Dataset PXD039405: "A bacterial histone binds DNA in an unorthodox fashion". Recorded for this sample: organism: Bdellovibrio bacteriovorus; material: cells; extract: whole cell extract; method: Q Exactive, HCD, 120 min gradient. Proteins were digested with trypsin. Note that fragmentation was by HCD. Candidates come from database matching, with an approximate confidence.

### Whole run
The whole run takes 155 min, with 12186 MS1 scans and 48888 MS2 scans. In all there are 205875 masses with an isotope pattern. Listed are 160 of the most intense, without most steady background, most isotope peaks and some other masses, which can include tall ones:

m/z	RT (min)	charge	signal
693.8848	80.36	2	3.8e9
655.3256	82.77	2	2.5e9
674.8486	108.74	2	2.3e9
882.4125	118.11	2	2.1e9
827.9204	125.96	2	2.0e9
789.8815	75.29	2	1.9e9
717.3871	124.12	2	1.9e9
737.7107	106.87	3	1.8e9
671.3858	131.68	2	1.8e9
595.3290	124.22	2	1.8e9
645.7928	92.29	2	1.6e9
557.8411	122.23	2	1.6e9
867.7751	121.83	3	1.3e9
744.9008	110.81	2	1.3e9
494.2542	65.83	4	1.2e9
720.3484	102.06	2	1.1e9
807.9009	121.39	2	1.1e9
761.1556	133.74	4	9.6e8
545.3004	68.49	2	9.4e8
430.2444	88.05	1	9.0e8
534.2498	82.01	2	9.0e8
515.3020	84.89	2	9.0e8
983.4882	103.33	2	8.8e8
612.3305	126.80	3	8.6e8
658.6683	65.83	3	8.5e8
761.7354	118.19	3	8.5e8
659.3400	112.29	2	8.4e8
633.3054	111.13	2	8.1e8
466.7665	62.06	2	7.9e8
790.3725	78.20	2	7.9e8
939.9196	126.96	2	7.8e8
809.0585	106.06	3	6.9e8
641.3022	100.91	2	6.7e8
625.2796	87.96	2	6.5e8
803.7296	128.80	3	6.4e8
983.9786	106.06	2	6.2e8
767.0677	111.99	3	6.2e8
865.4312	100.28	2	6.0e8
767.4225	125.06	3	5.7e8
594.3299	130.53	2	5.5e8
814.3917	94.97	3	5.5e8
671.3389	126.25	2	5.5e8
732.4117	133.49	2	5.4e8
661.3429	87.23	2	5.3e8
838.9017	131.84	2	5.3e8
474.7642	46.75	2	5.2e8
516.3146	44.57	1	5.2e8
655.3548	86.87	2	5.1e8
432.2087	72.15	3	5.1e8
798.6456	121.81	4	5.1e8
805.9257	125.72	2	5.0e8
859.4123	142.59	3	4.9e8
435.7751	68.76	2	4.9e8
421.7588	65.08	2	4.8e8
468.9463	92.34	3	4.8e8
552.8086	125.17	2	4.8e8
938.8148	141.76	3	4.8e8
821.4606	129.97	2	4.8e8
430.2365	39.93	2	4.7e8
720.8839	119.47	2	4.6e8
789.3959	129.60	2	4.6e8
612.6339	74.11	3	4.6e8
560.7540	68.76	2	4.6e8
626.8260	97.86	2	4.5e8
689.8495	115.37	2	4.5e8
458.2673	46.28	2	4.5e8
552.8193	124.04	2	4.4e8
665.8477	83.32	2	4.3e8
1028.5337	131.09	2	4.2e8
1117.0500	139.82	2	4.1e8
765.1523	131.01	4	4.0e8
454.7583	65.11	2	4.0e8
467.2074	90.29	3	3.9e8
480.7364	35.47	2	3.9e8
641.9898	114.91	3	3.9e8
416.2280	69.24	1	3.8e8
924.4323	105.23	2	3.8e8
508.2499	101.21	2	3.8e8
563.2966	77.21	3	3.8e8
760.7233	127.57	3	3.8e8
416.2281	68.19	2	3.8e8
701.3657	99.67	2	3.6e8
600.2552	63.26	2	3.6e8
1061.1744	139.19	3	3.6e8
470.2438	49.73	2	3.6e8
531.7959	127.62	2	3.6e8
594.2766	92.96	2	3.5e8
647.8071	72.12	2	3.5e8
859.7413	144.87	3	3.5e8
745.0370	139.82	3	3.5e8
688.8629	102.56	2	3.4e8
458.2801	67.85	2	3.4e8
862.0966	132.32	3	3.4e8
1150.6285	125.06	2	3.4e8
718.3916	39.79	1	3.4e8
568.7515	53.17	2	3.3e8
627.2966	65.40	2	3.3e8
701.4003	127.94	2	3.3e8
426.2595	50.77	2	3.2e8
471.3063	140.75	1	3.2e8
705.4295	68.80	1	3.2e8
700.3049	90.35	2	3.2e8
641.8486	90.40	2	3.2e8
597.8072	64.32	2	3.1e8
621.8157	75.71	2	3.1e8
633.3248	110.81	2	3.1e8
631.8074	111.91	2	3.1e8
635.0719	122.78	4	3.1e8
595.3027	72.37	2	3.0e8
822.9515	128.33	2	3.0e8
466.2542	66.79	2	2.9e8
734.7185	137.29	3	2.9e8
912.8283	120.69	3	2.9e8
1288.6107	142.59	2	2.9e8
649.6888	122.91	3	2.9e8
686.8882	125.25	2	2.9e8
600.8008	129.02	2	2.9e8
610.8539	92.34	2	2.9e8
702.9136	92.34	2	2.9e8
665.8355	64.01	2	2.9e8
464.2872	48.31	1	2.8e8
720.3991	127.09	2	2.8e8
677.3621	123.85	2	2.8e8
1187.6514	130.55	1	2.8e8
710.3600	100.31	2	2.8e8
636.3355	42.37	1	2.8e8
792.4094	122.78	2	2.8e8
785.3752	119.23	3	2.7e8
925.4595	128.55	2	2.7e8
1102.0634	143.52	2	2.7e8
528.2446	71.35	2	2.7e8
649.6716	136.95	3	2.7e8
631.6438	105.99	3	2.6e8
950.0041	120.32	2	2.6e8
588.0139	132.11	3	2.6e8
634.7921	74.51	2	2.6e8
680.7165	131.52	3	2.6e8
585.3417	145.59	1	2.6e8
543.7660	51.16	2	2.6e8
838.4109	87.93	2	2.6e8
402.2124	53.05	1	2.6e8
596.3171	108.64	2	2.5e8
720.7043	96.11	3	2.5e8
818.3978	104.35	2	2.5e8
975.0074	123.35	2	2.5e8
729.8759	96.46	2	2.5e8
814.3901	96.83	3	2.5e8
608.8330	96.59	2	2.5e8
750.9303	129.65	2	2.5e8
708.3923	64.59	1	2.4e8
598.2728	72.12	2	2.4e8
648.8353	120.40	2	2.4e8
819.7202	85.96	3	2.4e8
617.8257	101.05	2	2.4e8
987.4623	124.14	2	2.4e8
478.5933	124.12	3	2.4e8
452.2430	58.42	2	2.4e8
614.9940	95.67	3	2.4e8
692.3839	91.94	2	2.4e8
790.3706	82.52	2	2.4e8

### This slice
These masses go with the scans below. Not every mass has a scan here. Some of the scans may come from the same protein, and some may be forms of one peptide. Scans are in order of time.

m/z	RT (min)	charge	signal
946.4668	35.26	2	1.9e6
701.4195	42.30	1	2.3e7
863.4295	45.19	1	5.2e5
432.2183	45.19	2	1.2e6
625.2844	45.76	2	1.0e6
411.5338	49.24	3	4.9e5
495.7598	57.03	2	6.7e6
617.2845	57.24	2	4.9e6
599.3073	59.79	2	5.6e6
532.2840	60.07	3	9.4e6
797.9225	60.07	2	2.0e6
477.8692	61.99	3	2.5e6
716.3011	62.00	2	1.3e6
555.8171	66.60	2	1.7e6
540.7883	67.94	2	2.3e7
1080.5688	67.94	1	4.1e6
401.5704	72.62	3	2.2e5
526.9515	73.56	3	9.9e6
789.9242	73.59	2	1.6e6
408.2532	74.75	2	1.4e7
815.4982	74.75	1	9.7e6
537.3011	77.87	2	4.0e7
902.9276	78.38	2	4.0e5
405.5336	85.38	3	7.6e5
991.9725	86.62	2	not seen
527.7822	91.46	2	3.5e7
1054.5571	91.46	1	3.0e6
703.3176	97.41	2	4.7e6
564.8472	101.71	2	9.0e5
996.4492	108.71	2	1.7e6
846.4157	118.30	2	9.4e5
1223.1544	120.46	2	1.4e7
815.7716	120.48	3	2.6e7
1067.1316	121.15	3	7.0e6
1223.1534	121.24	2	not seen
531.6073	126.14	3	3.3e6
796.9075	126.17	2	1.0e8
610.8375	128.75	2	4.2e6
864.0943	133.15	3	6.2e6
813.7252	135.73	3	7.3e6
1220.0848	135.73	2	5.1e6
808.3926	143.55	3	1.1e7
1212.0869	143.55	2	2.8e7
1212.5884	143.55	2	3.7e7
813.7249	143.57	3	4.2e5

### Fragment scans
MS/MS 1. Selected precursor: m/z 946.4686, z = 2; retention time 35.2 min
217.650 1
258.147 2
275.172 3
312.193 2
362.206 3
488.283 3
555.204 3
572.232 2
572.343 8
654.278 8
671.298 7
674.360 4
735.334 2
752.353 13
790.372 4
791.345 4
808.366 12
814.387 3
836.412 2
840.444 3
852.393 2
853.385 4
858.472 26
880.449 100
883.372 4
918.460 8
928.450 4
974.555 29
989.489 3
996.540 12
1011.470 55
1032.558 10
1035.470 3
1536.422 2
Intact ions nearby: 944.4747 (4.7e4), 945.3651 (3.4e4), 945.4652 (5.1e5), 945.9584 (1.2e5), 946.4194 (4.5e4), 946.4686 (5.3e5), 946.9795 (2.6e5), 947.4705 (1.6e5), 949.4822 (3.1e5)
Candidate sequences: no peptide assigned

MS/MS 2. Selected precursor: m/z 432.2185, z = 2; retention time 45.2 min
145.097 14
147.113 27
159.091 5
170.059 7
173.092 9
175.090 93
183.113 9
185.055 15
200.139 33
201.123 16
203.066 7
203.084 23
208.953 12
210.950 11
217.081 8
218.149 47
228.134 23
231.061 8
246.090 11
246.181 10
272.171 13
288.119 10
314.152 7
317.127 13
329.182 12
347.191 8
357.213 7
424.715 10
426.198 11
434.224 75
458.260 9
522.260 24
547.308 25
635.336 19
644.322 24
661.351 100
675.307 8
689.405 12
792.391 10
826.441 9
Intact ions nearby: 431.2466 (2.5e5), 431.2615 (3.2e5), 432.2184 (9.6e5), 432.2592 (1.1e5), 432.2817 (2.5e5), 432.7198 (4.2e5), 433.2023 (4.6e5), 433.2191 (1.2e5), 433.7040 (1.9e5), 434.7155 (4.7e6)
Candidate sequences:
1. AMNISEAK (99%)
From: RNA-binding protein (rbp, Q6MQY2)
Assigned peaks:
145.097 14 ?
147.113 27 y1
159.091 5 ?
170.059 7 ?
173.092 9 ?
175.090 93 a2
183.113 9 ?
185.055 15 ?
200.139 33 y2-H2O
201.123 16 y2-NH3
203.066 7 ?
203.084 23 b2
208.953 12 ?
210.950 11 ?
217.081 8 int SE
218.149 47 y2
228.134 23 int NI
231.061 8 ?
246.090 11 int MN
246.181 10 ?
272.171 13 ?
288.119 10 int SEA
314.152 7 ?
317.127 13 b3
329.182 12 y3-H2O
347.191 8 y3
357.213 7 ?
424.715 10 ?
426.198 11 ?
434.224 75 y4
458.260 9 ?
522.260 24 ?
547.308 25 y5
635.336 19 ?
644.322 24 y6-NH3
661.351 100 y6
675.307 8 ?
689.405 12 ?
792.391 10 y7
826.441 9 ?

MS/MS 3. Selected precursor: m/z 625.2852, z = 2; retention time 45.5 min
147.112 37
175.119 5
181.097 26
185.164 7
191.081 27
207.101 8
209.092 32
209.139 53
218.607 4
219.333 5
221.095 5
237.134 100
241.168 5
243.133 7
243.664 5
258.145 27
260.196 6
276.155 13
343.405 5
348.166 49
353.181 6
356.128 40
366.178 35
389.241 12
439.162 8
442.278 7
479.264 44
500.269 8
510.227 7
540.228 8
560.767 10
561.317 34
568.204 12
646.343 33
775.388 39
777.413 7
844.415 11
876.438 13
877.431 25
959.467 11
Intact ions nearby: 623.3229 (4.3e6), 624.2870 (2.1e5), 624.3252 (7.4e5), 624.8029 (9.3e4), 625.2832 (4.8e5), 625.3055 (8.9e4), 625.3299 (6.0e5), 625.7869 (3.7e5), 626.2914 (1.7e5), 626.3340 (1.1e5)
Candidate sequences:
1. EPM[Oxidation]TEEQLEK (99%)
From: Uncharacterized protein (Bd0609, Q6MQ72)
Assigned peaks:
147.112 37 y1
175.119 5 ?
181.097 26 ?
185.164 7 ?
191.081 27 ?
207.101 8 ?
209.092 32 b2-H2O
209.139 53 ?
218.607 4 ?
219.333 5 ?
221.095 5 ?
237.134 100 ?
241.168 5 ?
243.133 7 ?
243.664 5 ?
258.145 27 y2-H2O
260.196 6 ?
276.155 13 y2
343.405 5 ?
348.166 49 ?
353.181 6 ?
356.128 40 b3-H2O
366.178 35 ?
389.241 12 y3
439.162 8 ?
442.278 7 ?
479.264 44 ?
500.269 8 y4-NH3
510.227 7 ?
540.228 8 ?
560.767 10 y9++
561.317 34 ?
568.204 12 ?
646.343 33 y5
775.388 39 y6
777.413 7 ?
844.415 11 ?
876.438 13 y7
877.431 25 ?
959.467 11 y8-CH4SO

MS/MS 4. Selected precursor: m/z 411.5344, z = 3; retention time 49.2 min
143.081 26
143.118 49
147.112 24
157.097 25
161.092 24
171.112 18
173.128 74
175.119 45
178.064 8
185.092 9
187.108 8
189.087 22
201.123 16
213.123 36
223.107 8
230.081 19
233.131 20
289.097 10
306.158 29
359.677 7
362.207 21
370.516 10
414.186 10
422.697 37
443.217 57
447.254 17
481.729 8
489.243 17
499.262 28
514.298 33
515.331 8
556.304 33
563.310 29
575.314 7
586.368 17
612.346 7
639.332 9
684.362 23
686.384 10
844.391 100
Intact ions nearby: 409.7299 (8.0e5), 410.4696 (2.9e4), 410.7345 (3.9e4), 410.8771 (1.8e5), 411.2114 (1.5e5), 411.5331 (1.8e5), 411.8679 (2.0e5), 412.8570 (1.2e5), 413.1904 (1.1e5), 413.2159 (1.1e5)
Candidate sequences:
1. STTVC[Carbamidomethyl]QLHMR (99%)
From: Succinate dehydrogenase subunit B (sdhB, Q6MRP9)
Assigned peaks:
143.081 26 ?
143.118 49 ?
147.112 24 ?
157.097 25 ?
161.092 24 a2
171.112 18 ?
173.128 74 ?
175.119 45 y1
178.064 8 ?
185.092 9 ?
187.108 8 ?
189.087 22 b2
201.123 16 ?
213.123 36 ?
223.107 8 ?
230.081 19 ?
233.131 20 ?
289.097 10 ?
306.158 29 y2
359.677 7 ?
362.207 21 ?
370.516 10 ?
414.186 10 y6-NH3++
422.697 37 y6++
443.217 57 y3
447.254 17 ?
481.729 8 ?
489.243 17 ?
499.262 28 ?
514.298 33 ?
515.331 8 ?
556.304 33 y4
563.310 29 ?
575.314 7 ?
586.368 17 ?
612.346 7 ?
639.332 9 ?
684.362 23 y5
686.384 10 ?
844.391 100 y6

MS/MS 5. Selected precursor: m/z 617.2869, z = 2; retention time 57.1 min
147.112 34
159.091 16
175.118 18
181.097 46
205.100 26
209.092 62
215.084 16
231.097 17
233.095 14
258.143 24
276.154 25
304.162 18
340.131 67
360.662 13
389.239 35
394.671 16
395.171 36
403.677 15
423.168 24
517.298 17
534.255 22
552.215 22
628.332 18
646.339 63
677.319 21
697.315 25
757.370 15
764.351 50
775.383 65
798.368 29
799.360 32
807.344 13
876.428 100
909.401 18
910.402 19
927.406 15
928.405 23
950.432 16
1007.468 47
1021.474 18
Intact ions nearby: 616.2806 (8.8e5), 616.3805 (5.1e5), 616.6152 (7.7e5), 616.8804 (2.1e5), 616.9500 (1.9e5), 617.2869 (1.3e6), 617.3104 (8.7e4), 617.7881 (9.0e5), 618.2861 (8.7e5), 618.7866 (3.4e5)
Relative to scan 3, the neutral mass is about 16.00 Da lighter. Shared peaks include scan 3's y1, y2, y3, y5, y6 and y7.
Candidate sequences:
1. EPMTEEQLEK (99%)
From: Uncharacterized protein (Bd0609, Q6MQ72)
Assigned peaks:
147.112 34 y1
159.091 16 ?
175.118 18 ?
181.097 46 ?
205.100 26 int MT-CO
209.092 62 b2-H2O
215.084 16 int MT-H2O
231.097 17 int TE
233.095 14 int MT
258.143 24 y2-H2O
276.154 25 y2
304.162 18 ?
340.131 67 b3-H2O
360.662 13 ?
389.239 35 y3
394.671 16 ?
395.171 36 ?
403.677 15 ?
423.168 24 ?
517.298 17 y4
534.255 22 ?
552.215 22 ?
628.332 18 y5-H2O
646.339 63 y5
677.319 21 ?
697.315 25 ?
757.370 15 y6-H2O
764.351 50 ?
775.383 65 y6
798.368 29 ?
799.360 32 ?
807.344 13 ?
876.428 100 y7
909.401 18 ?
910.402 19 ?
927.406 15 ?
928.405 23 ?
950.432 16 ?
1007.468 47 y8
1021.474 18 ?

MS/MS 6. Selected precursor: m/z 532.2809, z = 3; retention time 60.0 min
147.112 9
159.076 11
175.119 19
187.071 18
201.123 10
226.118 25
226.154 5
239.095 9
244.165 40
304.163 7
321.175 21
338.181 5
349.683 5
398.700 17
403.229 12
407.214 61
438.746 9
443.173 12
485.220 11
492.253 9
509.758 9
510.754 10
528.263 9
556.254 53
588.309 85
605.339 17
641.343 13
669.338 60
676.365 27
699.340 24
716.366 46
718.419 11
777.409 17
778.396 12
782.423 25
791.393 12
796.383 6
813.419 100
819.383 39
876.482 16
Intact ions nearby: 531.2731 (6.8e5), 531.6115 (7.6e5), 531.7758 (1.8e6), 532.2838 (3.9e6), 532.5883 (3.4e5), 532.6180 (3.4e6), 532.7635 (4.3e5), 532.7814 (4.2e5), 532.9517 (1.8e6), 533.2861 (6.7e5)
Candidate sequences:
1. ISHM[Oxidation]ALLPQGQVER (90%)
From: Succinate dehydrogenase subunit B (sdhB, Q6MRP9)
Assigned peaks:
147.112 9 ?
159.076 11 ?
175.119 19 y1
187.071 18 ?
201.123 10 b2
226.118 25 int PQ
226.154 5 ?
239.095 9 ?
244.165 40 ?
304.163 7 y2
321.175 21 ?
338.181 5 b3
349.683 5 y6-H2O++
398.700 17 y7-NH3++
403.229 12 y3
407.214 61 y7++
438.746 9 ?
443.173 12 int SHM[Oxidation]A
485.220 11 b4
492.253 9 b5-CH4SO
509.758 9 ?
510.754 10 ?
528.263 9 a5
556.254 53 b5
588.309 85 y5
605.339 17 b6-CH4SO
641.343 13 a6
669.338 60 b6
676.365 27 ?
699.340 24 y6-NH3
716.366 46 y6
718.419 11 ?
777.409 17 ?
778.396 12 ?
782.423 25 b7
791.393 12 ?
796.383 6 ?
813.419 100 y7
819.383 39 ?
876.482 16 ?

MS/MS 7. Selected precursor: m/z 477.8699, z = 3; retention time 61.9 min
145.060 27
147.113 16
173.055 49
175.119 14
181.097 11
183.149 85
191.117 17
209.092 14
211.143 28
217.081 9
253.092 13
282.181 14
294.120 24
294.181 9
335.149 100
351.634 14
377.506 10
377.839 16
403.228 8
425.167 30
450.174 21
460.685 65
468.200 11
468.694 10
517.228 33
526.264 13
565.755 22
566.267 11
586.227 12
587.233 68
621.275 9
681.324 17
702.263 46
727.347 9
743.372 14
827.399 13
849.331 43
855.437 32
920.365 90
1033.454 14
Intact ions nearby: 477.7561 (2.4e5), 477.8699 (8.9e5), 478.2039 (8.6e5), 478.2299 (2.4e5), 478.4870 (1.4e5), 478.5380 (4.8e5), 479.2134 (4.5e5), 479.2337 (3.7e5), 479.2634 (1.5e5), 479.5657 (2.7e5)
Candidate sequences:
1. GDEPIAFDHDC[Carbamidomethyl]R (99%)
From: Succinate dehydrogenase subunit B (sdhB, Q6MRP9)
Assigned peaks:
145.060 27 a2
147.113 16 ?
173.055 49 b2
175.119 14 y1
181.097 11 ?
183.149 85 int PI-CO
191.117 17 ?
209.092 14 ?
211.143 28 int PI
217.081 9 y3-NH3++
253.092 13 int DH
282.181 14 int PIA
294.120 24 y4++
294.181 9 ?
335.149 100 y2
351.634 14 y5++
377.506 10 y9+++
377.839 16 ?
403.228 8 ?
425.167 30 y6++
450.174 21 y3
460.685 65 y7++
468.200 11 ?
468.694 10 ?
517.228 33 y8++
526.264 13 ?
565.755 22 y9++
566.267 11 ?
586.227 12 ?
587.233 68 y4
621.275 9 y10-H2O++
681.324 17 ?
702.263 46 y5
727.347 9 ?
743.372 14 ?
827.399 13 ?
849.331 43 y6
855.437 32 ?
920.365 90 y7
1033.454 14 y8

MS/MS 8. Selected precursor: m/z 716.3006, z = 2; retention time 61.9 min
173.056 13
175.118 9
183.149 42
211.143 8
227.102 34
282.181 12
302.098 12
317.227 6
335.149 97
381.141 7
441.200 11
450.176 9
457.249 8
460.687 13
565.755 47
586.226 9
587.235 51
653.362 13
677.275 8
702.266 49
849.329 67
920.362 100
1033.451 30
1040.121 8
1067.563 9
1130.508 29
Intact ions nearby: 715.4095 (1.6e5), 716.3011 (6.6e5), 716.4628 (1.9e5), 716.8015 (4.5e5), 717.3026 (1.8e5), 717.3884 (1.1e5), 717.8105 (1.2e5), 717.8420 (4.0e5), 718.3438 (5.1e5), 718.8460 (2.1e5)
Same neutral mass as scan 7, at another charge and at about the same time. The peaks in common include that scan's y3, y4, y5, y6, y7, y7++, y8 and y9++.
Candidate sequences:
1. GDEPIAFDHDC[Carbamidomethyl]R (99%)
From: Succinate dehydrogenase subunit B (sdhB, Q6MRP9)
Assigned peaks:
173.056 13 b2
175.118 9 y1
183.149 42 int PI-CO
211.143 8 int PI
227.102 34 int EP
282.181 12 int PIA
302.098 12 b3
317.227 6 ?
335.149 97 y2
381.141 7 b4-H2O
441.200 11 ?
450.176 9 y3
457.249 8 ?
460.687 13 y7++
565.755 47 y9++
586.226 9 ?
587.235 51 y4
653.362 13 ?
677.275 8 ?
702.266 49 y5
849.329 67 y6
920.362 100 y7
1033.451 30 y8
1040.121 8 ?
1067.563 9 ?
1130.508 29 y9

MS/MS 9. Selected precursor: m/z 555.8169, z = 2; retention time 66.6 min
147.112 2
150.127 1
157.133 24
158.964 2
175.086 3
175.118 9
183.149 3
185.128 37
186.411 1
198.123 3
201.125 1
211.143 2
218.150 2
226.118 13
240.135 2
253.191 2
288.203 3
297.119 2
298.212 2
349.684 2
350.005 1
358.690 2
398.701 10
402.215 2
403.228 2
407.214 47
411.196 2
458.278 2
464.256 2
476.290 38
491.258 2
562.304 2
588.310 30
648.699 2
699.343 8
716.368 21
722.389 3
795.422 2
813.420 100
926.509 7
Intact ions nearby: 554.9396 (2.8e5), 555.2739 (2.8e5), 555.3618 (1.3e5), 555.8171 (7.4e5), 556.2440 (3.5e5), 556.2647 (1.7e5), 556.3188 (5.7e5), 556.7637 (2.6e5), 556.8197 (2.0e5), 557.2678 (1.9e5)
Against scan 6, the neutral mass is about 484.20 Da lighter. The peaks in common include that scan's y1, y3, y5, y6, y7 and y7++.
Candidate sequences:
1. ALLPQGQVER (99%)
From: Succinate dehydrogenase subunit B (sdhB, Q6MRP9)
Assigned peaks:
147.112 2 ?
150.127 1 ?
157.133 24 a2
158.964 2 ?
175.086 3 ?
175.118 9 y1
183.149 3 int LP-CO
185.128 37 b2
186.411 1 ?
198.123 3 int PQ-CO
201.125 1 ?
211.143 2 int LP
218.150 2 ?
226.118 13 int PQ
240.135 2 ?
253.191 2 ?
288.203 3 ?
297.119 2 ?
298.212 2 b3
349.684 2 y6-H2O++
350.005 1 ?
358.690 2 y6++
398.701 10 y7-NH3++
402.215 2 ?
403.228 2 y3
407.214 47 y7++
411.196 2 int PQGQ
458.278 2 ?
464.256 2 ?
476.290 38 ?
491.258 2 ?
562.304 2 ?
588.310 30 y5
648.699 2 ?
699.343 8 y6-NH3
716.368 21 y6
722.389 3 ?
795.422 2 ?
813.420 100 y7
926.509 7 y8

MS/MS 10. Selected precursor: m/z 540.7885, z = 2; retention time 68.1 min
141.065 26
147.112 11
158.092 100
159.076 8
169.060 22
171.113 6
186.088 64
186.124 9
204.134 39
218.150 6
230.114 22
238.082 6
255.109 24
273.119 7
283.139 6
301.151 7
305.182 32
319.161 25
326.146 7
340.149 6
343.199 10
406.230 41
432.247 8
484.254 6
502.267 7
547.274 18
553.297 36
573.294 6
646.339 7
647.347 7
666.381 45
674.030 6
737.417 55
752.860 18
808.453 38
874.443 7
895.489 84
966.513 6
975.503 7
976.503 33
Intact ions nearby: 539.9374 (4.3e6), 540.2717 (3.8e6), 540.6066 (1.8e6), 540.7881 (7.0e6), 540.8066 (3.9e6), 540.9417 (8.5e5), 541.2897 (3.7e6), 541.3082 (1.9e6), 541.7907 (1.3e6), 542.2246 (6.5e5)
Candidate sequences:
1. NASAALFTSAK (99%)
From: Succinate dehydrogenase subunit B (sdhB, Q6MRP9)
Assigned peaks:
141.065 26 int AS-H2O
147.112 11 y1
158.092 100 a2
159.076 8 int AS
169.060 22 b2-NH3
171.113 6 ?
186.088 64 b2
186.124 9 ?
204.134 39 ?
218.150 6 y2
230.114 22 int ASA
238.082 6 ?
255.109 24 b3-H2O
273.119 7 b3
283.139 6 ?
301.151 7 int ASAA
305.182 32 y3
319.161 25 ?
326.146 7 b4-H2O
340.149 6 ?
343.199 10 int SAAL
406.230 41 y4
432.247 8 ?
484.254 6 ?
502.267 7 ?
547.274 18 ?
553.297 36 y5
573.294 6 ?
646.339 7 ?
647.347 7 ?
666.381 45 y6
674.030 6 ?
737.417 55 y7
752.860 18 ?
808.453 38 y8
874.443 7 ?
895.489 84 y9
966.513 6 y10
975.503 7 ?
976.503 33 ?
Likely interfering peptide: LGGDDGKTEVVDIDGK [z=3] - b2 171.113, y2 204.134, y3 319.161, y4 432.247, y5 547.274, y6 646.339, y9 975.503

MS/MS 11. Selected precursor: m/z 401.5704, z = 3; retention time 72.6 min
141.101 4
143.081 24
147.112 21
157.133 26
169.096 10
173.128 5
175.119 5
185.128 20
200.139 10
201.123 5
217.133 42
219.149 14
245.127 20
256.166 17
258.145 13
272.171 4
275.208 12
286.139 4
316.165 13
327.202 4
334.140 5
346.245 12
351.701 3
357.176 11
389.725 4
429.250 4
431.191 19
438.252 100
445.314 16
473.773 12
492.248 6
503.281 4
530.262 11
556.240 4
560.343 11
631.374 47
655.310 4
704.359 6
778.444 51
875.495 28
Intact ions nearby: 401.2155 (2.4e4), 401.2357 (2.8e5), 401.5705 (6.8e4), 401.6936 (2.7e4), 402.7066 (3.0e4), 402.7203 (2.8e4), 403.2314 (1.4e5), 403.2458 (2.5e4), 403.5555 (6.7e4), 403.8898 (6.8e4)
Candidate sequences: no peptide assigned

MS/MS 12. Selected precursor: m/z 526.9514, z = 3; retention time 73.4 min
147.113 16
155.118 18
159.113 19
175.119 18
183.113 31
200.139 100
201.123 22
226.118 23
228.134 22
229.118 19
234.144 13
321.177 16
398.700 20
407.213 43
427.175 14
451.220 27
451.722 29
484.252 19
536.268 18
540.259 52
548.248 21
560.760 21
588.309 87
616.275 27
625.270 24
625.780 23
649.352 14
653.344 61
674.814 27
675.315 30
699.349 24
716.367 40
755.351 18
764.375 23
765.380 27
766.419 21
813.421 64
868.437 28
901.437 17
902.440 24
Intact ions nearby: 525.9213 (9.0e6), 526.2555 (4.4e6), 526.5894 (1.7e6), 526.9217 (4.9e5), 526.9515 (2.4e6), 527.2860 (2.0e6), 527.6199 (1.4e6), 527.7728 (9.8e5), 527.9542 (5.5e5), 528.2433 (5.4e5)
Against scan 6, the neutral mass is about 15.99 Da lighter. Shared peaks include scan 6's b2, y1, y5, y6, y7 and y7++. Moved by the same mass: that scan's b5 to 540.259, b6 to 653.344.
Candidate sequences:
1. ISHMALLPQGQVER (99%)
From: Succinate dehydrogenase subunit B (sdhB, Q6MRP9)
Assigned peaks:
147.113 16 ?
155.118 18 ?
159.113 19 ?
175.119 18 y1
183.113 31 b2-H2O
200.139 100 ?
201.123 22 b2
226.118 23 int PQ
228.134 22 ?
229.118 19 int VE
234.144 13 ?
321.177 16 ?
398.700 20 y7-NH3++
407.213 43 y7++
427.175 14 int SHMA
451.220 27 ?
451.722 29 ?
484.252 19 ?
536.268 18 ?
540.259 52 b5
548.248 21 ?
560.760 21 ?
588.309 87 y5
616.275 27 ?
625.270 24 ?
625.780 23 ?
649.352 14 ?
653.344 61 b6
674.814 27 ?
675.315 30 ?
699.349 24 ?
716.367 40 y6
755.351 18 ?
764.375 23 ?
765.380 27 ?
766.419 21 ?
813.421 64 y7
868.437 28 ?
901.437 17 ?
902.440 24 ?
Likely interfering peptide: NLVESMHDISQSSK [z=3] - y1 147.113, b2 228.134, y2 234.144, y3 321.177, y5 536.268, y6 649.352, y7 764.375, y8 901.437

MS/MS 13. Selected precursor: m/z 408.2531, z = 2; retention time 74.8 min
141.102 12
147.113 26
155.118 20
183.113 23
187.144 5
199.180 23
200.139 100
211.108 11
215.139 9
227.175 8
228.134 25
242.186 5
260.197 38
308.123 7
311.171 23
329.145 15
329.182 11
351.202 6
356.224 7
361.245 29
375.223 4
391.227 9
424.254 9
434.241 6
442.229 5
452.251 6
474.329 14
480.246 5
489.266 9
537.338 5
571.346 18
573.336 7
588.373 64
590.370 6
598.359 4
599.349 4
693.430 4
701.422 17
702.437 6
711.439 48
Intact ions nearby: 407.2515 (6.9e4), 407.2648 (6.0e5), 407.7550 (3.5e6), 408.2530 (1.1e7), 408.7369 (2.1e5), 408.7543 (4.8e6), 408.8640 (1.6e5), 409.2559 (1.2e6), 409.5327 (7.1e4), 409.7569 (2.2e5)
Candidate sequences:
1. NINLTLK (99%)
From: Succinate dehydrogenase subunit B (sdhB, Q6MRP9)
Assigned peaks:
141.102 12 ?
147.113 26 y1
155.118 20 ?
183.113 23 ?
187.144 5 int LT-CO
199.180 23 ?
200.139 100 a2
211.108 11 b2-NH3
215.139 9 int LT
227.175 8 ?
228.134 25 b2
242.186 5 y2-H2O
260.197 38 y2
308.123 7 ?
311.171 23 int NLT-H2O
329.145 15 ?
329.182 11 int NLT
351.202 6 ?
356.224 7 ?
361.245 29 y3
375.223 4 ?
391.227 9 ?
424.254 9 ?
434.241 6 ?
442.229 5 ?
452.251 6 ?
474.329 14 y4
480.246 5 ?
489.266 9 ?
537.338 5 ?
571.346 18 y5-NH3
573.336 7 ?
588.373 64 y5
590.370 6 ?
598.359 4 ?
599.349 4 ?
693.430 4 ?
701.422 17 ?
702.437 6 ?
711.439 48 ?

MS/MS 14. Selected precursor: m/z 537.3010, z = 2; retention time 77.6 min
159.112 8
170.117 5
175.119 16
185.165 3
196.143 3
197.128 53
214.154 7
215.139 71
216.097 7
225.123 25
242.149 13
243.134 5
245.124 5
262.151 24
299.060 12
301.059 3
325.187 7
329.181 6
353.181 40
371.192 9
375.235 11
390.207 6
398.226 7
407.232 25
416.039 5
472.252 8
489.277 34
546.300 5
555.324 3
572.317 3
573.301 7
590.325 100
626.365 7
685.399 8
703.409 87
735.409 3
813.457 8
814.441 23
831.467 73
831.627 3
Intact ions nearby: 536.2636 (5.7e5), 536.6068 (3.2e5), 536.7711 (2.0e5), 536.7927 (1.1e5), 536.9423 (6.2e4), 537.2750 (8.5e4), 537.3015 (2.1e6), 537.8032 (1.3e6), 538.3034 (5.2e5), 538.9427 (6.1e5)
Candidate sequences:
1. EIQLTNISR (99%)
From: Succinate dehydrogenase subunit B (sdhB, Q6MRP9)
Assigned peaks:
159.112 8 ?
170.117 5 ?
175.119 16 y1
185.165 3 ?
196.143 3 ?
197.128 53 ?
214.154 7 int IQ-CO
215.139 71 a2
216.097 7 int TN
225.123 25 b2-H2O
242.149 13 int IQ
243.134 5 b2
245.124 5 y2-NH3
262.151 24 y2
299.060 12 ?
301.059 3 ?
325.187 7 ?
329.181 6 int LTN
353.181 40 b3-H2O
371.192 9 b3
375.235 11 y3
390.207 6 ?
398.226 7 ?
407.232 25 y7-H2O++
416.039 5 ?
472.252 8 y4-NH3
489.277 34 y4
546.300 5 ?
555.324 3 ?
572.317 3 y5-H2O
573.301 7 y5-NH3
590.325 100 y5
626.365 7 ?
685.399 8 y6-H2O
703.409 87 y6
735.409 3 ?
813.457 8 y7-H2O
814.441 23 y7-NH3
831.467 73 y7
831.627 3 ?

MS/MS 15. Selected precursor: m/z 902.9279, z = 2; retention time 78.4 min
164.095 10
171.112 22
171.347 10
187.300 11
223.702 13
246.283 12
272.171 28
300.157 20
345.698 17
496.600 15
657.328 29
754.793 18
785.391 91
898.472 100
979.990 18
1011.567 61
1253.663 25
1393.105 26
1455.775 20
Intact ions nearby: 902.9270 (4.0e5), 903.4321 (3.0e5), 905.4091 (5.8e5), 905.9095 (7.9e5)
Candidate sequences:
1. FSDSDNQLIQEQQPR (90%)
From: histidine kinase (Bd2584, Q6MK30)
Assigned peaks:
164.095 10 ?
171.112 22 ?
171.347 10 ?
187.300 11 ?
223.702 13 ?
246.283 12 ?
272.171 28 y2
300.157 20 ?
345.698 17 ?
496.600 15 ?
657.328 29 y5
754.793 18 ?
785.391 91 y6
898.472 100 y7
979.990 18 ?
1011.567 61 y8
1253.663 25 y10
1393.105 26 ?
1455.775 20 ?

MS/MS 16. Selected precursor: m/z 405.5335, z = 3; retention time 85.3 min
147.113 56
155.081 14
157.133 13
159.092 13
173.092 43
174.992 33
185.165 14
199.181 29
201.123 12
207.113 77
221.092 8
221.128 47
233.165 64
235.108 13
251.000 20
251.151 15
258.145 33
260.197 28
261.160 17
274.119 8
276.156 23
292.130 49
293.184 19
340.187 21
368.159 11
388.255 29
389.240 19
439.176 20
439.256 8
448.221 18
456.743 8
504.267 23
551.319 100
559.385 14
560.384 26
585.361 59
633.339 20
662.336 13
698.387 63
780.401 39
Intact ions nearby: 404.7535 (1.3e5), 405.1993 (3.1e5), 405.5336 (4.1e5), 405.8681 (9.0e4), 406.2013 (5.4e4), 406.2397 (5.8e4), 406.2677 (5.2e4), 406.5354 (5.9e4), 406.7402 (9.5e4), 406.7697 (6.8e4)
Candidate sequences: none found

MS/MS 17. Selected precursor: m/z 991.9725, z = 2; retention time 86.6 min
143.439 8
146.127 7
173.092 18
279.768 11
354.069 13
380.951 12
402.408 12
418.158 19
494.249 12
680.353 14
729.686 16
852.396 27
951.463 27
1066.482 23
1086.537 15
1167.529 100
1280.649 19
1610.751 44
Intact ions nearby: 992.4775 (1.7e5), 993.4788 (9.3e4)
Candidate sequences:
1. TALSNDTITDVQSNAYNR (90%)
From: Uncharacterized protein (Bd3345, Q6MI31)
Assigned peaks:
143.439 8 ?
146.127 7 ?
173.092 18 b2
279.768 11 ?
354.069 13 ?
380.951 12 ?
402.408 12 ?
418.158 19 int SNDT
494.249 12 ?
680.353 14 ?
729.686 16 ?
852.396 27 y7
951.463 27 y8
1066.482 23 y9
1086.537 15 ?
1167.529 100 y10
1280.649 19 ?
1610.751 44 y14

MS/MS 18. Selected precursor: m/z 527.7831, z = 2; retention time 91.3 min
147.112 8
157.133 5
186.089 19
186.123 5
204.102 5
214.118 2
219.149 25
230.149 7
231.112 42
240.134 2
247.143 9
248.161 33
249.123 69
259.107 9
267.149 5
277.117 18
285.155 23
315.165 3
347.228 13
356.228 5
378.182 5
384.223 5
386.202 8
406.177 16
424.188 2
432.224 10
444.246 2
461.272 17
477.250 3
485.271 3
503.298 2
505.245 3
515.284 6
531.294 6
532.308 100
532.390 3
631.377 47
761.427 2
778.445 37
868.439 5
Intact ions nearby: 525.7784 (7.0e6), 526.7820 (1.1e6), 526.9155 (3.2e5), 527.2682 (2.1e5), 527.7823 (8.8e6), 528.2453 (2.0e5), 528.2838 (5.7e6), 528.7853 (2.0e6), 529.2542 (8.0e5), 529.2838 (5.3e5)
Candidate sequences:
1. EFFVANVTK (99%)
From: Succinate dehydrogenase subunit B (sdhB, Q6MRP9)
Assigned peaks:
147.112 8 y1
157.133 5 ?
186.089 19 int AN
186.123 5 int NV-CO
204.102 5 ?
214.118 2 int NV
219.149 25 int FV-CO
230.149 7 y2-H2O
231.112 42 ?
240.134 2 ?
247.143 9 int FV
248.161 33 y2
249.123 69 a2
259.107 9 b2-H2O
267.149 5 ?
277.117 18 b2
285.155 23 int VAN
315.165 3 int NVT
347.228 13 y3
356.228 5 ?
378.182 5 ?
384.223 5 int VANV
386.202 8 int ANVT
406.177 16 b3-H2O
424.188 2 b3
432.224 10 int FVAN
444.246 2 y4-NH3
461.272 17 y4
477.250 3 ?
485.271 3 ?
503.298 2 ?
505.245 3 b4-H2O
515.284 6 y5-NH3
531.294 6 ?
532.308 100 y5
532.390 3 ?
631.377 47 y6
761.427 2 ?
778.445 37 y7
868.439 5 ?

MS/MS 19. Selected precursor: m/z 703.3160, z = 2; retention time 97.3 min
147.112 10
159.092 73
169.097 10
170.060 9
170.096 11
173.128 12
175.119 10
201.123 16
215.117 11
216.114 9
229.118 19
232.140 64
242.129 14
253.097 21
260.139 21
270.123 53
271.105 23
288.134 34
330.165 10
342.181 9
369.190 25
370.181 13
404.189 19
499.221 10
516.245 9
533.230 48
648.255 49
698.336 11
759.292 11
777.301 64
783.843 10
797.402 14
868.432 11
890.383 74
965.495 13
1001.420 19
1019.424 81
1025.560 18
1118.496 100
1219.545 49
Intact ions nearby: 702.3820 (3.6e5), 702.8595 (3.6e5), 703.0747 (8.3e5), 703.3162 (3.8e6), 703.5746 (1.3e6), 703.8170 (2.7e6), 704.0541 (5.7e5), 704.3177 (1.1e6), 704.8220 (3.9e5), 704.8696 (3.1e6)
Candidate sequences:
1. WTVELEDEGDGR (99%)
From: Uncharacterized protein (Bd0609, Q6MQ72)
Assigned peaks:
147.112 10 ?
159.092 73 imm(W)
169.097 10 ?
170.060 9 ?
170.096 11 ?
173.128 12 int TV-CO
175.119 10 y1
201.123 16 int TV
215.117 11 y2-NH3
216.114 9 ?
229.118 19 int VE
232.140 64 y2
242.129 14 ?
253.097 21 ?
260.139 21 a2
270.123 53 b2-H2O
271.105 23 ?
288.134 34 b2
330.165 10 int TVE
342.181 9 ?
369.190 25 b3-H2O
370.181 13 ?
404.189 19 y4
499.221 10 ?
516.245 9 b4
533.230 48 y5
648.255 49 y6
698.336 11 ?
759.292 11 y7-H2O
777.301 64 y7
783.843 10 ?
797.402 14 ?
868.432 11 ?
890.383 74 y8
965.495 13 ?
1001.420 19 y9-H2O
1019.424 81 y9
1025.560 18 ?
1118.496 100 y10
1219.545 49 y11

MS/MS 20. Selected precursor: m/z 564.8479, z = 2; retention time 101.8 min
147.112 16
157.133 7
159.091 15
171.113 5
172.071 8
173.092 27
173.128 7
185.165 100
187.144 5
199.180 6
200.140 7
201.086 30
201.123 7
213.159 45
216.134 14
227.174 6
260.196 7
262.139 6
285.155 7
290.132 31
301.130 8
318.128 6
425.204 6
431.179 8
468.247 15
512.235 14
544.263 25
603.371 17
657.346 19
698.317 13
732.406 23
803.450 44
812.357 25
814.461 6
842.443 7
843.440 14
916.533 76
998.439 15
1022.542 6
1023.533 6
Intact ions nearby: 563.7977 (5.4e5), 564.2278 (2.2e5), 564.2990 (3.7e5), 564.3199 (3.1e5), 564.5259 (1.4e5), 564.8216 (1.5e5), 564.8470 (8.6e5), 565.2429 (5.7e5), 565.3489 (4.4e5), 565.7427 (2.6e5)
Candidate sequences:
1. VILAETEILK (99%)
From: Uncharacterized protein (Bd3345, Q6MI31)
Assigned peaks:
147.112 16 y1
157.133 7 ?
159.091 15 ?
171.113 5 ?
172.071 8 ?
173.092 27 int AE-CO
173.128 7 ?
185.165 100 a2
187.144 5 ?
199.180 6 int IL-CO
200.140 7 ?
201.086 30 int AE
201.123 7 ?
213.159 45 b2
216.134 14 ?
227.174 6 int IL
260.196 7 y2
262.139 6 ?
285.155 7 ?
290.132 31 ?
301.130 8 ?
318.128 6 ?
425.204 6 ?
431.179 8 int AETE
468.247 15 ?
512.235 14 ?
544.263 25 ?
603.371 17 y5
657.346 19 ?
698.317 13 ?
732.406 23 y6
803.450 44 y7
812.357 25 ?
814.461 6 ?
842.443 7 ?
843.440 14 ?
916.533 76 y8
998.439 15 ?
1022.542 6 ?
1023.533 6 ?

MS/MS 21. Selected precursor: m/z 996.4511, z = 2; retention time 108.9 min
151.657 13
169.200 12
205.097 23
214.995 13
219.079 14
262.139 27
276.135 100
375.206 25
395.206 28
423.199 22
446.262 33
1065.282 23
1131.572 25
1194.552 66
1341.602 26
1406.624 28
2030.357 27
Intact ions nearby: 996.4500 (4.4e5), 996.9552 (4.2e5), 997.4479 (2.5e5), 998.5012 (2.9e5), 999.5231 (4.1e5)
Candidate sequences:
1. GFAFVEM[Oxidation]SSDSEATAAIDK (90%)
From: RNA-binding protein (rbp, Q6MQY2)
Assigned peaks:
151.657 13 ?
169.200 12 ?
205.097 23 b2
214.995 13 ?
219.079 14 ?
262.139 27 y2
276.135 100 b3
375.206 25 ?
395.206 28 a4
423.199 22 b4
446.262 33 y4
1065.282 23 ?
1131.572 25 ?
1194.552 66 y12
1341.602 26 y13
1406.624 28 y14-CH4SO
2030.357 27 ?

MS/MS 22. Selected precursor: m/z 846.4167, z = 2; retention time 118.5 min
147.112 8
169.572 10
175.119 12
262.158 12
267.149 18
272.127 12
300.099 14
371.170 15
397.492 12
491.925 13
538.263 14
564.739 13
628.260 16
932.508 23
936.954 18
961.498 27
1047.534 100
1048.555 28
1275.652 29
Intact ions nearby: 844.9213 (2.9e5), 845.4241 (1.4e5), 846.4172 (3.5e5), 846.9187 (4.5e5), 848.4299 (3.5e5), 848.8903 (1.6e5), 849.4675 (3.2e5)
Candidate sequences: unknown

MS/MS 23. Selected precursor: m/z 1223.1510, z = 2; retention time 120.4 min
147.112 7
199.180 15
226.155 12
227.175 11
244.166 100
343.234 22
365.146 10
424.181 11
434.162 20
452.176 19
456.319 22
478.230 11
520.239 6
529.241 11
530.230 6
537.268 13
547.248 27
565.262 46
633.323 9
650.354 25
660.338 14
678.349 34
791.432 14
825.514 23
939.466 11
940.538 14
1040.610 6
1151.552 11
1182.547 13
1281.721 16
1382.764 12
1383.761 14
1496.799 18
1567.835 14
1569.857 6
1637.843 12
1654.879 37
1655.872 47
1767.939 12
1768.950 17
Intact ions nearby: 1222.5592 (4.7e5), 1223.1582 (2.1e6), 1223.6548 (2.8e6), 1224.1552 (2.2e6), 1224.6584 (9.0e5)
Candidate sequences:
1. IISSGGYISANTGNAVDANAILVPK (99%)
From: Succinate dehydrogenase subunit B (sdhB, Q6MRP9)
Assigned peaks:
147.112 7 y1
199.180 15 a2
226.155 12 y2-H2O
227.175 11 b2
244.166 100 y2
343.234 22 y3
365.146 10 int SGGY
424.181 11 ?
434.162 20 ?
452.176 19 ?
456.319 22 y4
478.230 11 ?
520.239 6 ?
529.241 11 ?
530.230 6 ?
537.268 13 ?
547.248 27 ?
565.262 46 ?
633.323 9 ?
650.354 25 a7
660.338 14 b7-H2O
678.349 34 b7
791.432 14 b8
825.514 23 y8
939.466 11 ?
940.538 14 y9
1040.610 6 ?
1151.552 11 ?
1182.547 13 ?
1281.721 16 y13
1382.764 12 y14
1383.761 14 y14 M+1
1496.799 18 y15
1567.835 14 y16
1569.857 6 ?
1637.843 12 y17-NH3
1654.879 37 y17
1655.872 47 y17 M+1
1767.939 12 y18
1768.950 17 y18 M+1

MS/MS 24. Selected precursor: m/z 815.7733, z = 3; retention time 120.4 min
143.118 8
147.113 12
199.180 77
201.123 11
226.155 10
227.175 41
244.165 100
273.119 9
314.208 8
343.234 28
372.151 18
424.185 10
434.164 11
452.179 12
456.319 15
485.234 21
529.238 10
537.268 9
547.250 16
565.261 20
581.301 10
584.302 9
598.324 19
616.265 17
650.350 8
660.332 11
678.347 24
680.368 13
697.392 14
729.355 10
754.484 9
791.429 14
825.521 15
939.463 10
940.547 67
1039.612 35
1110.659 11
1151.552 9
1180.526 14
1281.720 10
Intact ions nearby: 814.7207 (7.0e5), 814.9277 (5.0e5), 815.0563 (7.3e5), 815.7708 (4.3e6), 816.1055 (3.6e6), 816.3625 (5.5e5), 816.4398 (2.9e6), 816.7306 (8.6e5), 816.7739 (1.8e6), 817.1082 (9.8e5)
Same neutral mass as scan 23, at another charge and at about the same time. The peaks in common include scan 23's b8, y1, y2, y3, y4, y8, y9 and y13.
Candidate sequences:
1. IISSGGYISANTGNAVDANAILVPK (99%)
From: Succinate dehydrogenase subunit B (sdhB, Q6MRP9)
Assigned peaks:
143.118 8 ?
147.113 12 y1
199.180 77 a2
201.123 11 int IS
226.155 10 y2-H2O
227.175 41 b2
244.165 100 y2
273.119 9 int SAN
314.208 8 b3
343.234 28 y3
372.151 18 int DANA
424.185 10 ?
434.164 11 ?
452.179 12 ?
456.319 15 y4
485.234 21 ?
529.238 10 ?
537.268 9 ?
547.250 16 ?
565.261 20 ?
581.301 10 ?
584.302 9 ?
598.324 19 ?
616.265 17 ?
650.350 8 a7
660.332 11 b7-H2O
678.347 24 b7
680.368 13 ?
697.392 14 ?
729.355 10 ?
754.484 9 y7
791.429 14 b8
825.521 15 y8
939.463 10 ?
940.547 67 y9
1039.612 35 y10
1110.659 11 y11
1151.552 9 ?
1180.526 14 ?
1281.720 10 y13

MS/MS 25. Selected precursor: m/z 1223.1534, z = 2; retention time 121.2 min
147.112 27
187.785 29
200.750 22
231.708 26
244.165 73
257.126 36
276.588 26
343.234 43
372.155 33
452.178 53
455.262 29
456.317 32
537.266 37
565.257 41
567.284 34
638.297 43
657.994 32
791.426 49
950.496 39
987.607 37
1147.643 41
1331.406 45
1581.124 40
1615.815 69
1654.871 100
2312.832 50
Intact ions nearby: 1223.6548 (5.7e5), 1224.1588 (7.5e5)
Same precursor as scan 23. Recurring here: scan 23's b8, y1, y2, y3, y4 and y17.
Candidate sequences:
1. IISSGGYISANTGNAVDANAILVPK (60%)
2. something unlisted (40%)
From: Succinate dehydrogenase subunit B (sdhB, Q6MRP9), if the peptide is right
Assigned peaks:
147.112 27 y1
187.785 29 ?
200.750 22 ?
231.708 26 ?
244.165 73 y2
257.126 36 int ANA
276.588 26 ?
343.234 43 y3
372.155 33 ?
452.178 53 ?
455.262 29 ?
456.317 32 y4
537.266 37 ?
565.257 41 ?
567.284 34 ?
638.297 43 ?
657.994 32 ?
791.426 49 b8
950.496 39 ?
987.607 37 ?
1147.643 41 ?
1331.406 45 ?
1581.124 40 ?
1615.815 69 ?
1654.871 100 y17
2312.832 50 ?

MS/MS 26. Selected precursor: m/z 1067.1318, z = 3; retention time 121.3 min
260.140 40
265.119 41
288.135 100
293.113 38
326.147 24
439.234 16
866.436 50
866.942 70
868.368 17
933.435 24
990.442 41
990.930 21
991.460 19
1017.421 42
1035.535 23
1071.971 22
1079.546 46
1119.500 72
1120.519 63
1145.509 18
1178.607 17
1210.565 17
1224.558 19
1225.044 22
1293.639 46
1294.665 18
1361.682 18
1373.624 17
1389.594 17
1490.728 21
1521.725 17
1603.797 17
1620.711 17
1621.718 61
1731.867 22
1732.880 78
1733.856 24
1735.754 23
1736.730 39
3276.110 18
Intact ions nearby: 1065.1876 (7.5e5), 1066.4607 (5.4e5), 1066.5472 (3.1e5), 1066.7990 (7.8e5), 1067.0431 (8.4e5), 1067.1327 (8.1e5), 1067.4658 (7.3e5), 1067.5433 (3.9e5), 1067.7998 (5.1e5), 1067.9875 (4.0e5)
Candidate sequences: none found

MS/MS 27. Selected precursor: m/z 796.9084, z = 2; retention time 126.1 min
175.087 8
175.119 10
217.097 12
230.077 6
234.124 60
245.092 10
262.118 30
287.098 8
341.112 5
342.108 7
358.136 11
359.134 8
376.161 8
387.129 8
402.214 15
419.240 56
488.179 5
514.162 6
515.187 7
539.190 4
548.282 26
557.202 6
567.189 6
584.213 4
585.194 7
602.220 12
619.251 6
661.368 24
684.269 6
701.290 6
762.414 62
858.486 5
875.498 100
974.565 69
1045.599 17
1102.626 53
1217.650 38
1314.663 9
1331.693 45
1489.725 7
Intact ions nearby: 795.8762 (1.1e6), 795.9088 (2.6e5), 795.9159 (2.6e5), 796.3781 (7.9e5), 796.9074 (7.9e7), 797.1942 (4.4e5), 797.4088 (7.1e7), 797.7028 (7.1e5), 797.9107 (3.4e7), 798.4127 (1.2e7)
Candidate sequences:
1. NFNDGAVLTIEPFR (99%)
From: Succinate dehydrogenase subunit B (sdhB, Q6MRP9)
Assigned peaks:
175.087 8 ?
175.119 10 y1
217.097 12 ?
230.077 6 int ND
234.124 60 a2
245.092 10 b2-NH3
262.118 30 b2
287.098 8 int NDG
341.112 5 ?
342.108 7 ?
358.136 11 int NDGA
359.134 8 b3-NH3
376.161 8 b3
387.129 8 ?
402.214 15 y3-NH3
419.240 56 y3
488.179 5 ?
514.162 6 ?
515.187 7 ?
539.190 4 ?
548.282 26 y4
557.202 6 ?
567.189 6 ?
584.213 4 ?
585.194 7 ?
602.220 12 b6-NH3
619.251 6 b6
661.368 24 y5
684.269 6 ?
701.290 6 b7-NH3
762.414 62 y6
858.486 5 ?
875.498 100 y7
974.565 69 y8
1045.599 17 y9
1102.626 53 y10
1217.650 38 y11
1314.663 9 y12-NH3
1331.693 45 y12
1489.725 7 ?

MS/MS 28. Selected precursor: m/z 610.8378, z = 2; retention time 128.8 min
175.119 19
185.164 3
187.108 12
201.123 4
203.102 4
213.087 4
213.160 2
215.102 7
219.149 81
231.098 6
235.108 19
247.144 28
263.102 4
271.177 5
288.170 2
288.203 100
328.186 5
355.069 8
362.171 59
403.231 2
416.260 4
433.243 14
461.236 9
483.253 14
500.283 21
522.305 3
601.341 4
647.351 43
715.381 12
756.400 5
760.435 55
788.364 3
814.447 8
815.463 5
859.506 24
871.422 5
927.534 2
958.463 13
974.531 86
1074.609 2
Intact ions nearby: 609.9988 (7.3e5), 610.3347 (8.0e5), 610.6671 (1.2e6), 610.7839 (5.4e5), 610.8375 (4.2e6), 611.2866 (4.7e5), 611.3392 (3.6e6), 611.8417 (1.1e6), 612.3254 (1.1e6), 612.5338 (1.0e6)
Candidate sequences:
1. FVDVIFPDIR (99%)
From: PilZ domain-containing protein (Bd2059, Q6MLF2)
Assigned peaks:
175.119 19 y1
185.164 3 int VI-CO
187.108 12 int VD-CO
201.123 4 ?
203.102 4 ?
213.087 4 int PD
213.160 2 int VI
215.102 7 int VD
219.149 81 a2
231.098 6 ?
235.108 19 ?
247.144 28 b2
263.102 4 ?
271.177 5 y2-NH3
288.170 2 ?
288.203 100 y2
328.186 5 int DVI
355.069 8 ?
362.171 59 b3
403.231 2 y3
416.260 4 ?
433.243 14 a4
461.236 9 b4
483.253 14 y4-NH3
500.283 21 y4
522.305 3 ?
601.341 4 ?
647.351 43 y5
715.381 12 ?
756.400 5 ?
760.435 55 y6
788.364 3 ?
814.447 8 ?
815.463 5 ?
859.506 24 y7
871.422 5 ?
927.534 2 ?
958.463 13 ?
974.531 86 y8
1074.609 2 ?

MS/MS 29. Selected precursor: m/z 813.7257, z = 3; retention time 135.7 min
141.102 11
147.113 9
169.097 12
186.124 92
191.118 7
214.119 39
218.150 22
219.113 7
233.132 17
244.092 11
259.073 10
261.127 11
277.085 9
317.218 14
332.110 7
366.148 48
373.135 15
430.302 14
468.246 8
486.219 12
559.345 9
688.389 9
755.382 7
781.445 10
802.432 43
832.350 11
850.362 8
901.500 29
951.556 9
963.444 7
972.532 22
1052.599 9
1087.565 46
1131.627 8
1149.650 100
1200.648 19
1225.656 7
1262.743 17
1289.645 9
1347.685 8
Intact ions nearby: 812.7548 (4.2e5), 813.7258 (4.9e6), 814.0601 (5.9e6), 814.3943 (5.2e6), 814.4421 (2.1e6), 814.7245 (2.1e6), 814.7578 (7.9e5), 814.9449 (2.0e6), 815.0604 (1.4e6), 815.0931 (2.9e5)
Candidate sequences:
1. NVSEDASFLEM[Oxidation]LDAVNEELVAK (99%)
From: Succinate dehydrogenase subunit B (sdhB, Q6MRP9)
Assigned peaks:
141.102 11 ?
147.113 9 y1
169.097 12 ?
186.124 92 a2
191.118 7 ?
214.119 39 b2
218.150 22 y2
219.113 7 ?
233.132 17 int M[Oxidation]L-CO
244.092 11 int NE
259.073 10 int EM[Oxidation]-H2O
261.127 11 int M[Oxidation]L
277.085 9 int EM[Oxidation]
317.218 14 y3
332.110 7 int SED
366.148 48 ?
373.135 15 int NEE
430.302 14 y4
468.246 8 ?
486.219 12 int NEEL
559.345 9 y5
688.389 9 y6
755.382 7 ?
781.445 10 ?
802.432 43 y7
832.350 11 b8-H2O
850.362 8 b8
901.500 29 y8
951.556 9 ?
963.444 7 b9
972.532 22 y9
1052.599 9 ?
1087.565 46 y10
1131.627 8 ?
1149.650 100 ?
1200.648 19 y11
1225.656 7 ?
1262.743 17 ?
1289.645 9 ?
1347.685 8 y12

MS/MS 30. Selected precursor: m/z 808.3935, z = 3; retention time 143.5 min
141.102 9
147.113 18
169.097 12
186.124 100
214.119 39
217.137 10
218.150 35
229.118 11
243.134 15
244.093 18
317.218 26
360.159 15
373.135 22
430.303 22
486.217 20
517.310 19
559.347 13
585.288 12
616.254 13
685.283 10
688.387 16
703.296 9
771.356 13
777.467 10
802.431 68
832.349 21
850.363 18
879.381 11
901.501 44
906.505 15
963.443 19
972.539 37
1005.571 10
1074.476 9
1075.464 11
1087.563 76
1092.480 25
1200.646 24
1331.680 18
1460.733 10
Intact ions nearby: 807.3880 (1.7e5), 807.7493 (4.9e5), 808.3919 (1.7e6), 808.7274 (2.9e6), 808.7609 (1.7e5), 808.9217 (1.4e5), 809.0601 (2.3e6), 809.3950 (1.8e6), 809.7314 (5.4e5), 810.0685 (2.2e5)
Compared with scan 29, this peptide measures about 16.00 Da lighter. The peaks in common include scan 29's y4, y5, y6, y7, y8, y9, y10 and y11. Shifted by that mass: scan 29's y12 to 1331.680.
Candidate sequences:
1. NVSEDASFLEMLDAVNEELVAK (99%)
From: Succinate dehydrogenase subunit B (sdhB, Q6MRP9)
Assigned peaks:
141.102 9 ?
147.113 18 y1
169.097 12 ?
186.124 100 a2
214.119 39 b2
217.137 10 ?
218.150 35 y2
229.118 11 int LD
243.134 15 int LE
244.093 18 int NE
317.218 26 y3
360.159 15 int MLD
373.135 22 int NEE
430.303 22 y4
486.217 20 int NEEL
517.310 19 ?
559.347 13 y5
585.288 12 ?
616.254 13 b6
685.283 10 b7-H2O
688.387 16 y6
703.296 9 b7
771.356 13 ?
777.467 10 ?
802.431 68 y7
832.349 21 b8-H2O
850.363 18 b8
879.381 11 ?
901.501 44 y8
906.505 15 ?
963.443 19 b9
972.539 37 y9
1005.571 10 ?
1074.476 9 b10-H2O
1075.464 11 b10-NH3
1087.563 76 y10
1092.480 25 b10
1200.646 24 y11
1331.680 18 y12
1460.733 10 y13

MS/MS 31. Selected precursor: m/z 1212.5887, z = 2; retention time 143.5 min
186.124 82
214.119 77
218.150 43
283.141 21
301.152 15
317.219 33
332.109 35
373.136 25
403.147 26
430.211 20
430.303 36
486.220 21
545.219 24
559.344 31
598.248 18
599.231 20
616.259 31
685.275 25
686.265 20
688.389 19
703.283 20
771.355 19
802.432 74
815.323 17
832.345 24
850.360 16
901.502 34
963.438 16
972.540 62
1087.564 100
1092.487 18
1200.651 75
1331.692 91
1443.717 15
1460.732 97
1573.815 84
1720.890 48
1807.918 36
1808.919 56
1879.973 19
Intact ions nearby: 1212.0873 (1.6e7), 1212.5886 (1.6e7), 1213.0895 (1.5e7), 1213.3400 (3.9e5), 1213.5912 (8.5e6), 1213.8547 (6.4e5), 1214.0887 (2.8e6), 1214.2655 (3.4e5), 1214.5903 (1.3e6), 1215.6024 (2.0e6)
Candidate sequences:
1. NVSEDASFLEMLDAVNEELVAK at M+1 (99%)
From: Succinate dehydrogenase subunit B (sdhB, Q6MRP9)
Assigned peaks:
186.124 82 a2
214.119 77 b2
218.150 43 y2
283.141 21 b3-H2O
301.152 15 b3
317.219 33 y3
332.109 35 int SED
373.136 25 int NEE
403.147 26 int SEDA
430.211 20 ?
430.303 36 y4
486.220 21 int NEEL
545.219 24 b5
559.344 31 y5
598.248 18 b6-H2O
599.231 20 b6-NH3
616.259 31 b6
685.275 25 b7-H2O
686.265 20 b7-NH3
688.389 19 y6
703.283 20 ?
771.355 19 ?
802.432 74 y7
815.323 17 ?
832.345 24 b8-H2O
850.360 16 b8
901.502 34 y8
963.438 16 b9
972.540 62 y9
1087.564 100 y10
1092.487 18 b10
1200.651 75 y11
1331.692 91 y12
1443.717 15 y13-NH3
1460.732 97 y13
1573.815 84 y14
1720.890 48 y15
1807.918 36 y16
1808.919 56 y16 M+1
1879.973 19 ?

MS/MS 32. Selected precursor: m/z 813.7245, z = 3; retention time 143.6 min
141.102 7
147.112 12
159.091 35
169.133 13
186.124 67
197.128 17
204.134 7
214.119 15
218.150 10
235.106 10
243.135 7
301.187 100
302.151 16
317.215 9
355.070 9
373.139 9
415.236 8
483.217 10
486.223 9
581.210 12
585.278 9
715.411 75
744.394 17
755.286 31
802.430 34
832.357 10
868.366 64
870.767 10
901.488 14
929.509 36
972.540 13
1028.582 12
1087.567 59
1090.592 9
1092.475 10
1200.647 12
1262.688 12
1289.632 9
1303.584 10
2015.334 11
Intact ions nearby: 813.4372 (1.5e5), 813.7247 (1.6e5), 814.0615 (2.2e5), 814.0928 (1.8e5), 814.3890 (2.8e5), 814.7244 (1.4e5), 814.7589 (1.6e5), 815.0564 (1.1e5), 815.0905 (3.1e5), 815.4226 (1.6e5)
Same precursor as scan 29, but 8 min later. The peaks in common include scan 29's y1, y2, y3, y7, y8, y9, y10 and y11.
Candidate sequences:
1. NVSEDASFLEM[Oxidation]LDAVNEELVAK (90%)
From: Succinate dehydrogenase subunit B (sdhB, Q6MRP9)
Assigned peaks:
141.102 7 ?
147.112 12 y1
159.091 35 ?
169.133 13 ?
186.124 67 a2
197.128 17 ?
204.134 7 ?
214.119 15 b2
218.150 10 y2
235.106 10 ?
243.135 7 ?
301.187 100 ?
302.151 16 ?
317.215 9 y3
355.070 9 ?
373.139 9 ?
415.236 8 ?
483.217 10 ?
486.223 9 int NEEL
581.210 12 ?
585.278 9 ?
715.411 75 ?
744.394 17 ?
755.286 31 ?
802.430 34 y7
832.357 10 b8-H2O
868.366 64 ?
870.767 10 ?
901.488 14 y8
929.509 36 ?
972.540 13 y9
1028.582 12 ?
1087.567 59 y10
1090.592 9 ?
1092.475 10 b10
1200.647 12 y11
1262.688 12 ?
1289.632 9 ?
1303.584 10 ?
2015.334 11 ?

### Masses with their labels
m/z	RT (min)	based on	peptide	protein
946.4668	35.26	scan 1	unknown	-
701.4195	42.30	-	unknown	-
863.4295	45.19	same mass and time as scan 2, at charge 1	AMNISEAK	rbp
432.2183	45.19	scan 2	AMNISEAK	rbp
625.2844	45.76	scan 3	EPM[Oxidation]TEEQLEK	Uncharacterized protein (Q6MQ72)
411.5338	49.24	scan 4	STTVC[Carbamidomethyl]QLHMR	sdhB
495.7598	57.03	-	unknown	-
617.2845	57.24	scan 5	EPMTEEQLEK	Uncharacterized protein (Q6MQ72)
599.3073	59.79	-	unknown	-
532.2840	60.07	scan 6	ISHM[Oxidation]ALLPQGQVER	sdhB
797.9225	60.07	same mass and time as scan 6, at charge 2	ISHM[Oxidation]ALLPQGQVER	sdhB
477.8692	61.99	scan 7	GDEPIAFDHDC[Carbamidomethyl]R	sdhB
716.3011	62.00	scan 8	GDEPIAFDHDC[Carbamidomethyl]R	sdhB
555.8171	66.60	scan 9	ALLPQGQVER	sdhB
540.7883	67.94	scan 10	NASAALFTSAK	sdhB
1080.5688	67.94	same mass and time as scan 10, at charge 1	NASAALFTSAK	sdhB
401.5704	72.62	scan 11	unknown	-
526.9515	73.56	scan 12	ISHMALLPQGQVER	sdhB
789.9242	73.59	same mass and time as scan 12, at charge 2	ISHMALLPQGQVER	sdhB
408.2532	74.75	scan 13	NINLTLK	sdhB
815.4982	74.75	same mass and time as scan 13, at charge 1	NINLTLK	sdhB
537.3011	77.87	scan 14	EIQLTNISR	sdhB
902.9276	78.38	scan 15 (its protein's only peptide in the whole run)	FSDSDNQLIQEQQPR	histidine kinase (Q6MK30) (rests on one peptide)
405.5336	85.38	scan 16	unknown	-
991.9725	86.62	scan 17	TALSNDTITDVQSNAYNR	Uncharacterized protein (Q6MI31)
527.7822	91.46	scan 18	EFFVANVTK	sdhB
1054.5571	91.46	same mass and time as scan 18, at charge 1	EFFVANVTK	sdhB
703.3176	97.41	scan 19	WTVELEDEGDGR	Uncharacterized protein (Q6MQ72)
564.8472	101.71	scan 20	VILAETEILK	Uncharacterized protein (Q6MI31)
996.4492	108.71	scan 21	GFAFVEM[Oxidation]SSDSEATAAIDK	rbp
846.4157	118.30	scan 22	unknown	-
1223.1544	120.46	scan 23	IISSGGYISANTGNAVDANAILVPK	sdhB
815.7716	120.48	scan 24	IISSGGYISANTGNAVDANAILVPK	sdhB
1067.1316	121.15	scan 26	unknown	-
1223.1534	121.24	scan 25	IISSGGYISANTGNAVDANAILVPK (uncertain)	sdhB, if the peptide is right
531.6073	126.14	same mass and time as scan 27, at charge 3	NFNDGAVLTIEPFR	sdhB
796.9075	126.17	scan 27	NFNDGAVLTIEPFR	sdhB
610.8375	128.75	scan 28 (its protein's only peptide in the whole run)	FVDVIFPDIR	PilZ domain-containing protein (Q6MLF2) (rests on one peptide)
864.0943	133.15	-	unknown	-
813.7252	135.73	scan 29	NVSEDASFLEM[Oxidation]LDAVNEELVAK	sdhB
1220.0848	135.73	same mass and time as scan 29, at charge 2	NVSEDASFLEM[Oxidation]LDAVNEELVAK	sdhB
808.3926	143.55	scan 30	NVSEDASFLEMLDAVNEELVAK	sdhB
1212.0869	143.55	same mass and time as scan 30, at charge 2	NVSEDASFLEMLDAVNEELVAK	sdhB
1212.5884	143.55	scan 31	NVSEDASFLEMLDAVNEELVAK at M+1	sdhB
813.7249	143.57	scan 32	NVSEDASFLEM[Oxidation]LDAVNEELVAK	sdhB

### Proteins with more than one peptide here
- Scans 2 and 21: 2 peptides of RNA-binding protein (rbp, Q6MQY2). These scans cover residues 45-63 and 73-80 of its 104 residues.
- Scans 3, 5 and 19: 2 peptides of Uncharacterized protein (Bd0609, Q6MQ72). These scans cover residues 53-62 and 78-89 of its 127 residues.
- Scans 4, 6, 7, 8, 9, 10, 12, 13, 14, 18, 23, 24, 27, 29, 30, 31 and 32: 11 peptides of Succinate dehydrogenase subunit B (sdhB, Q6MRP9). These scans cover residues 5-11, 31-64, 85-108, 128-152, 176-200, 232-240 and 244-252 of its 262 residues. Scan 25 may belong here too.
- Scans 17 and 20: 2 peptides of Uncharacterized protein (Bd3345, Q6MI31). These scans cover residues 275-284 and 326-343 of its 457 residues.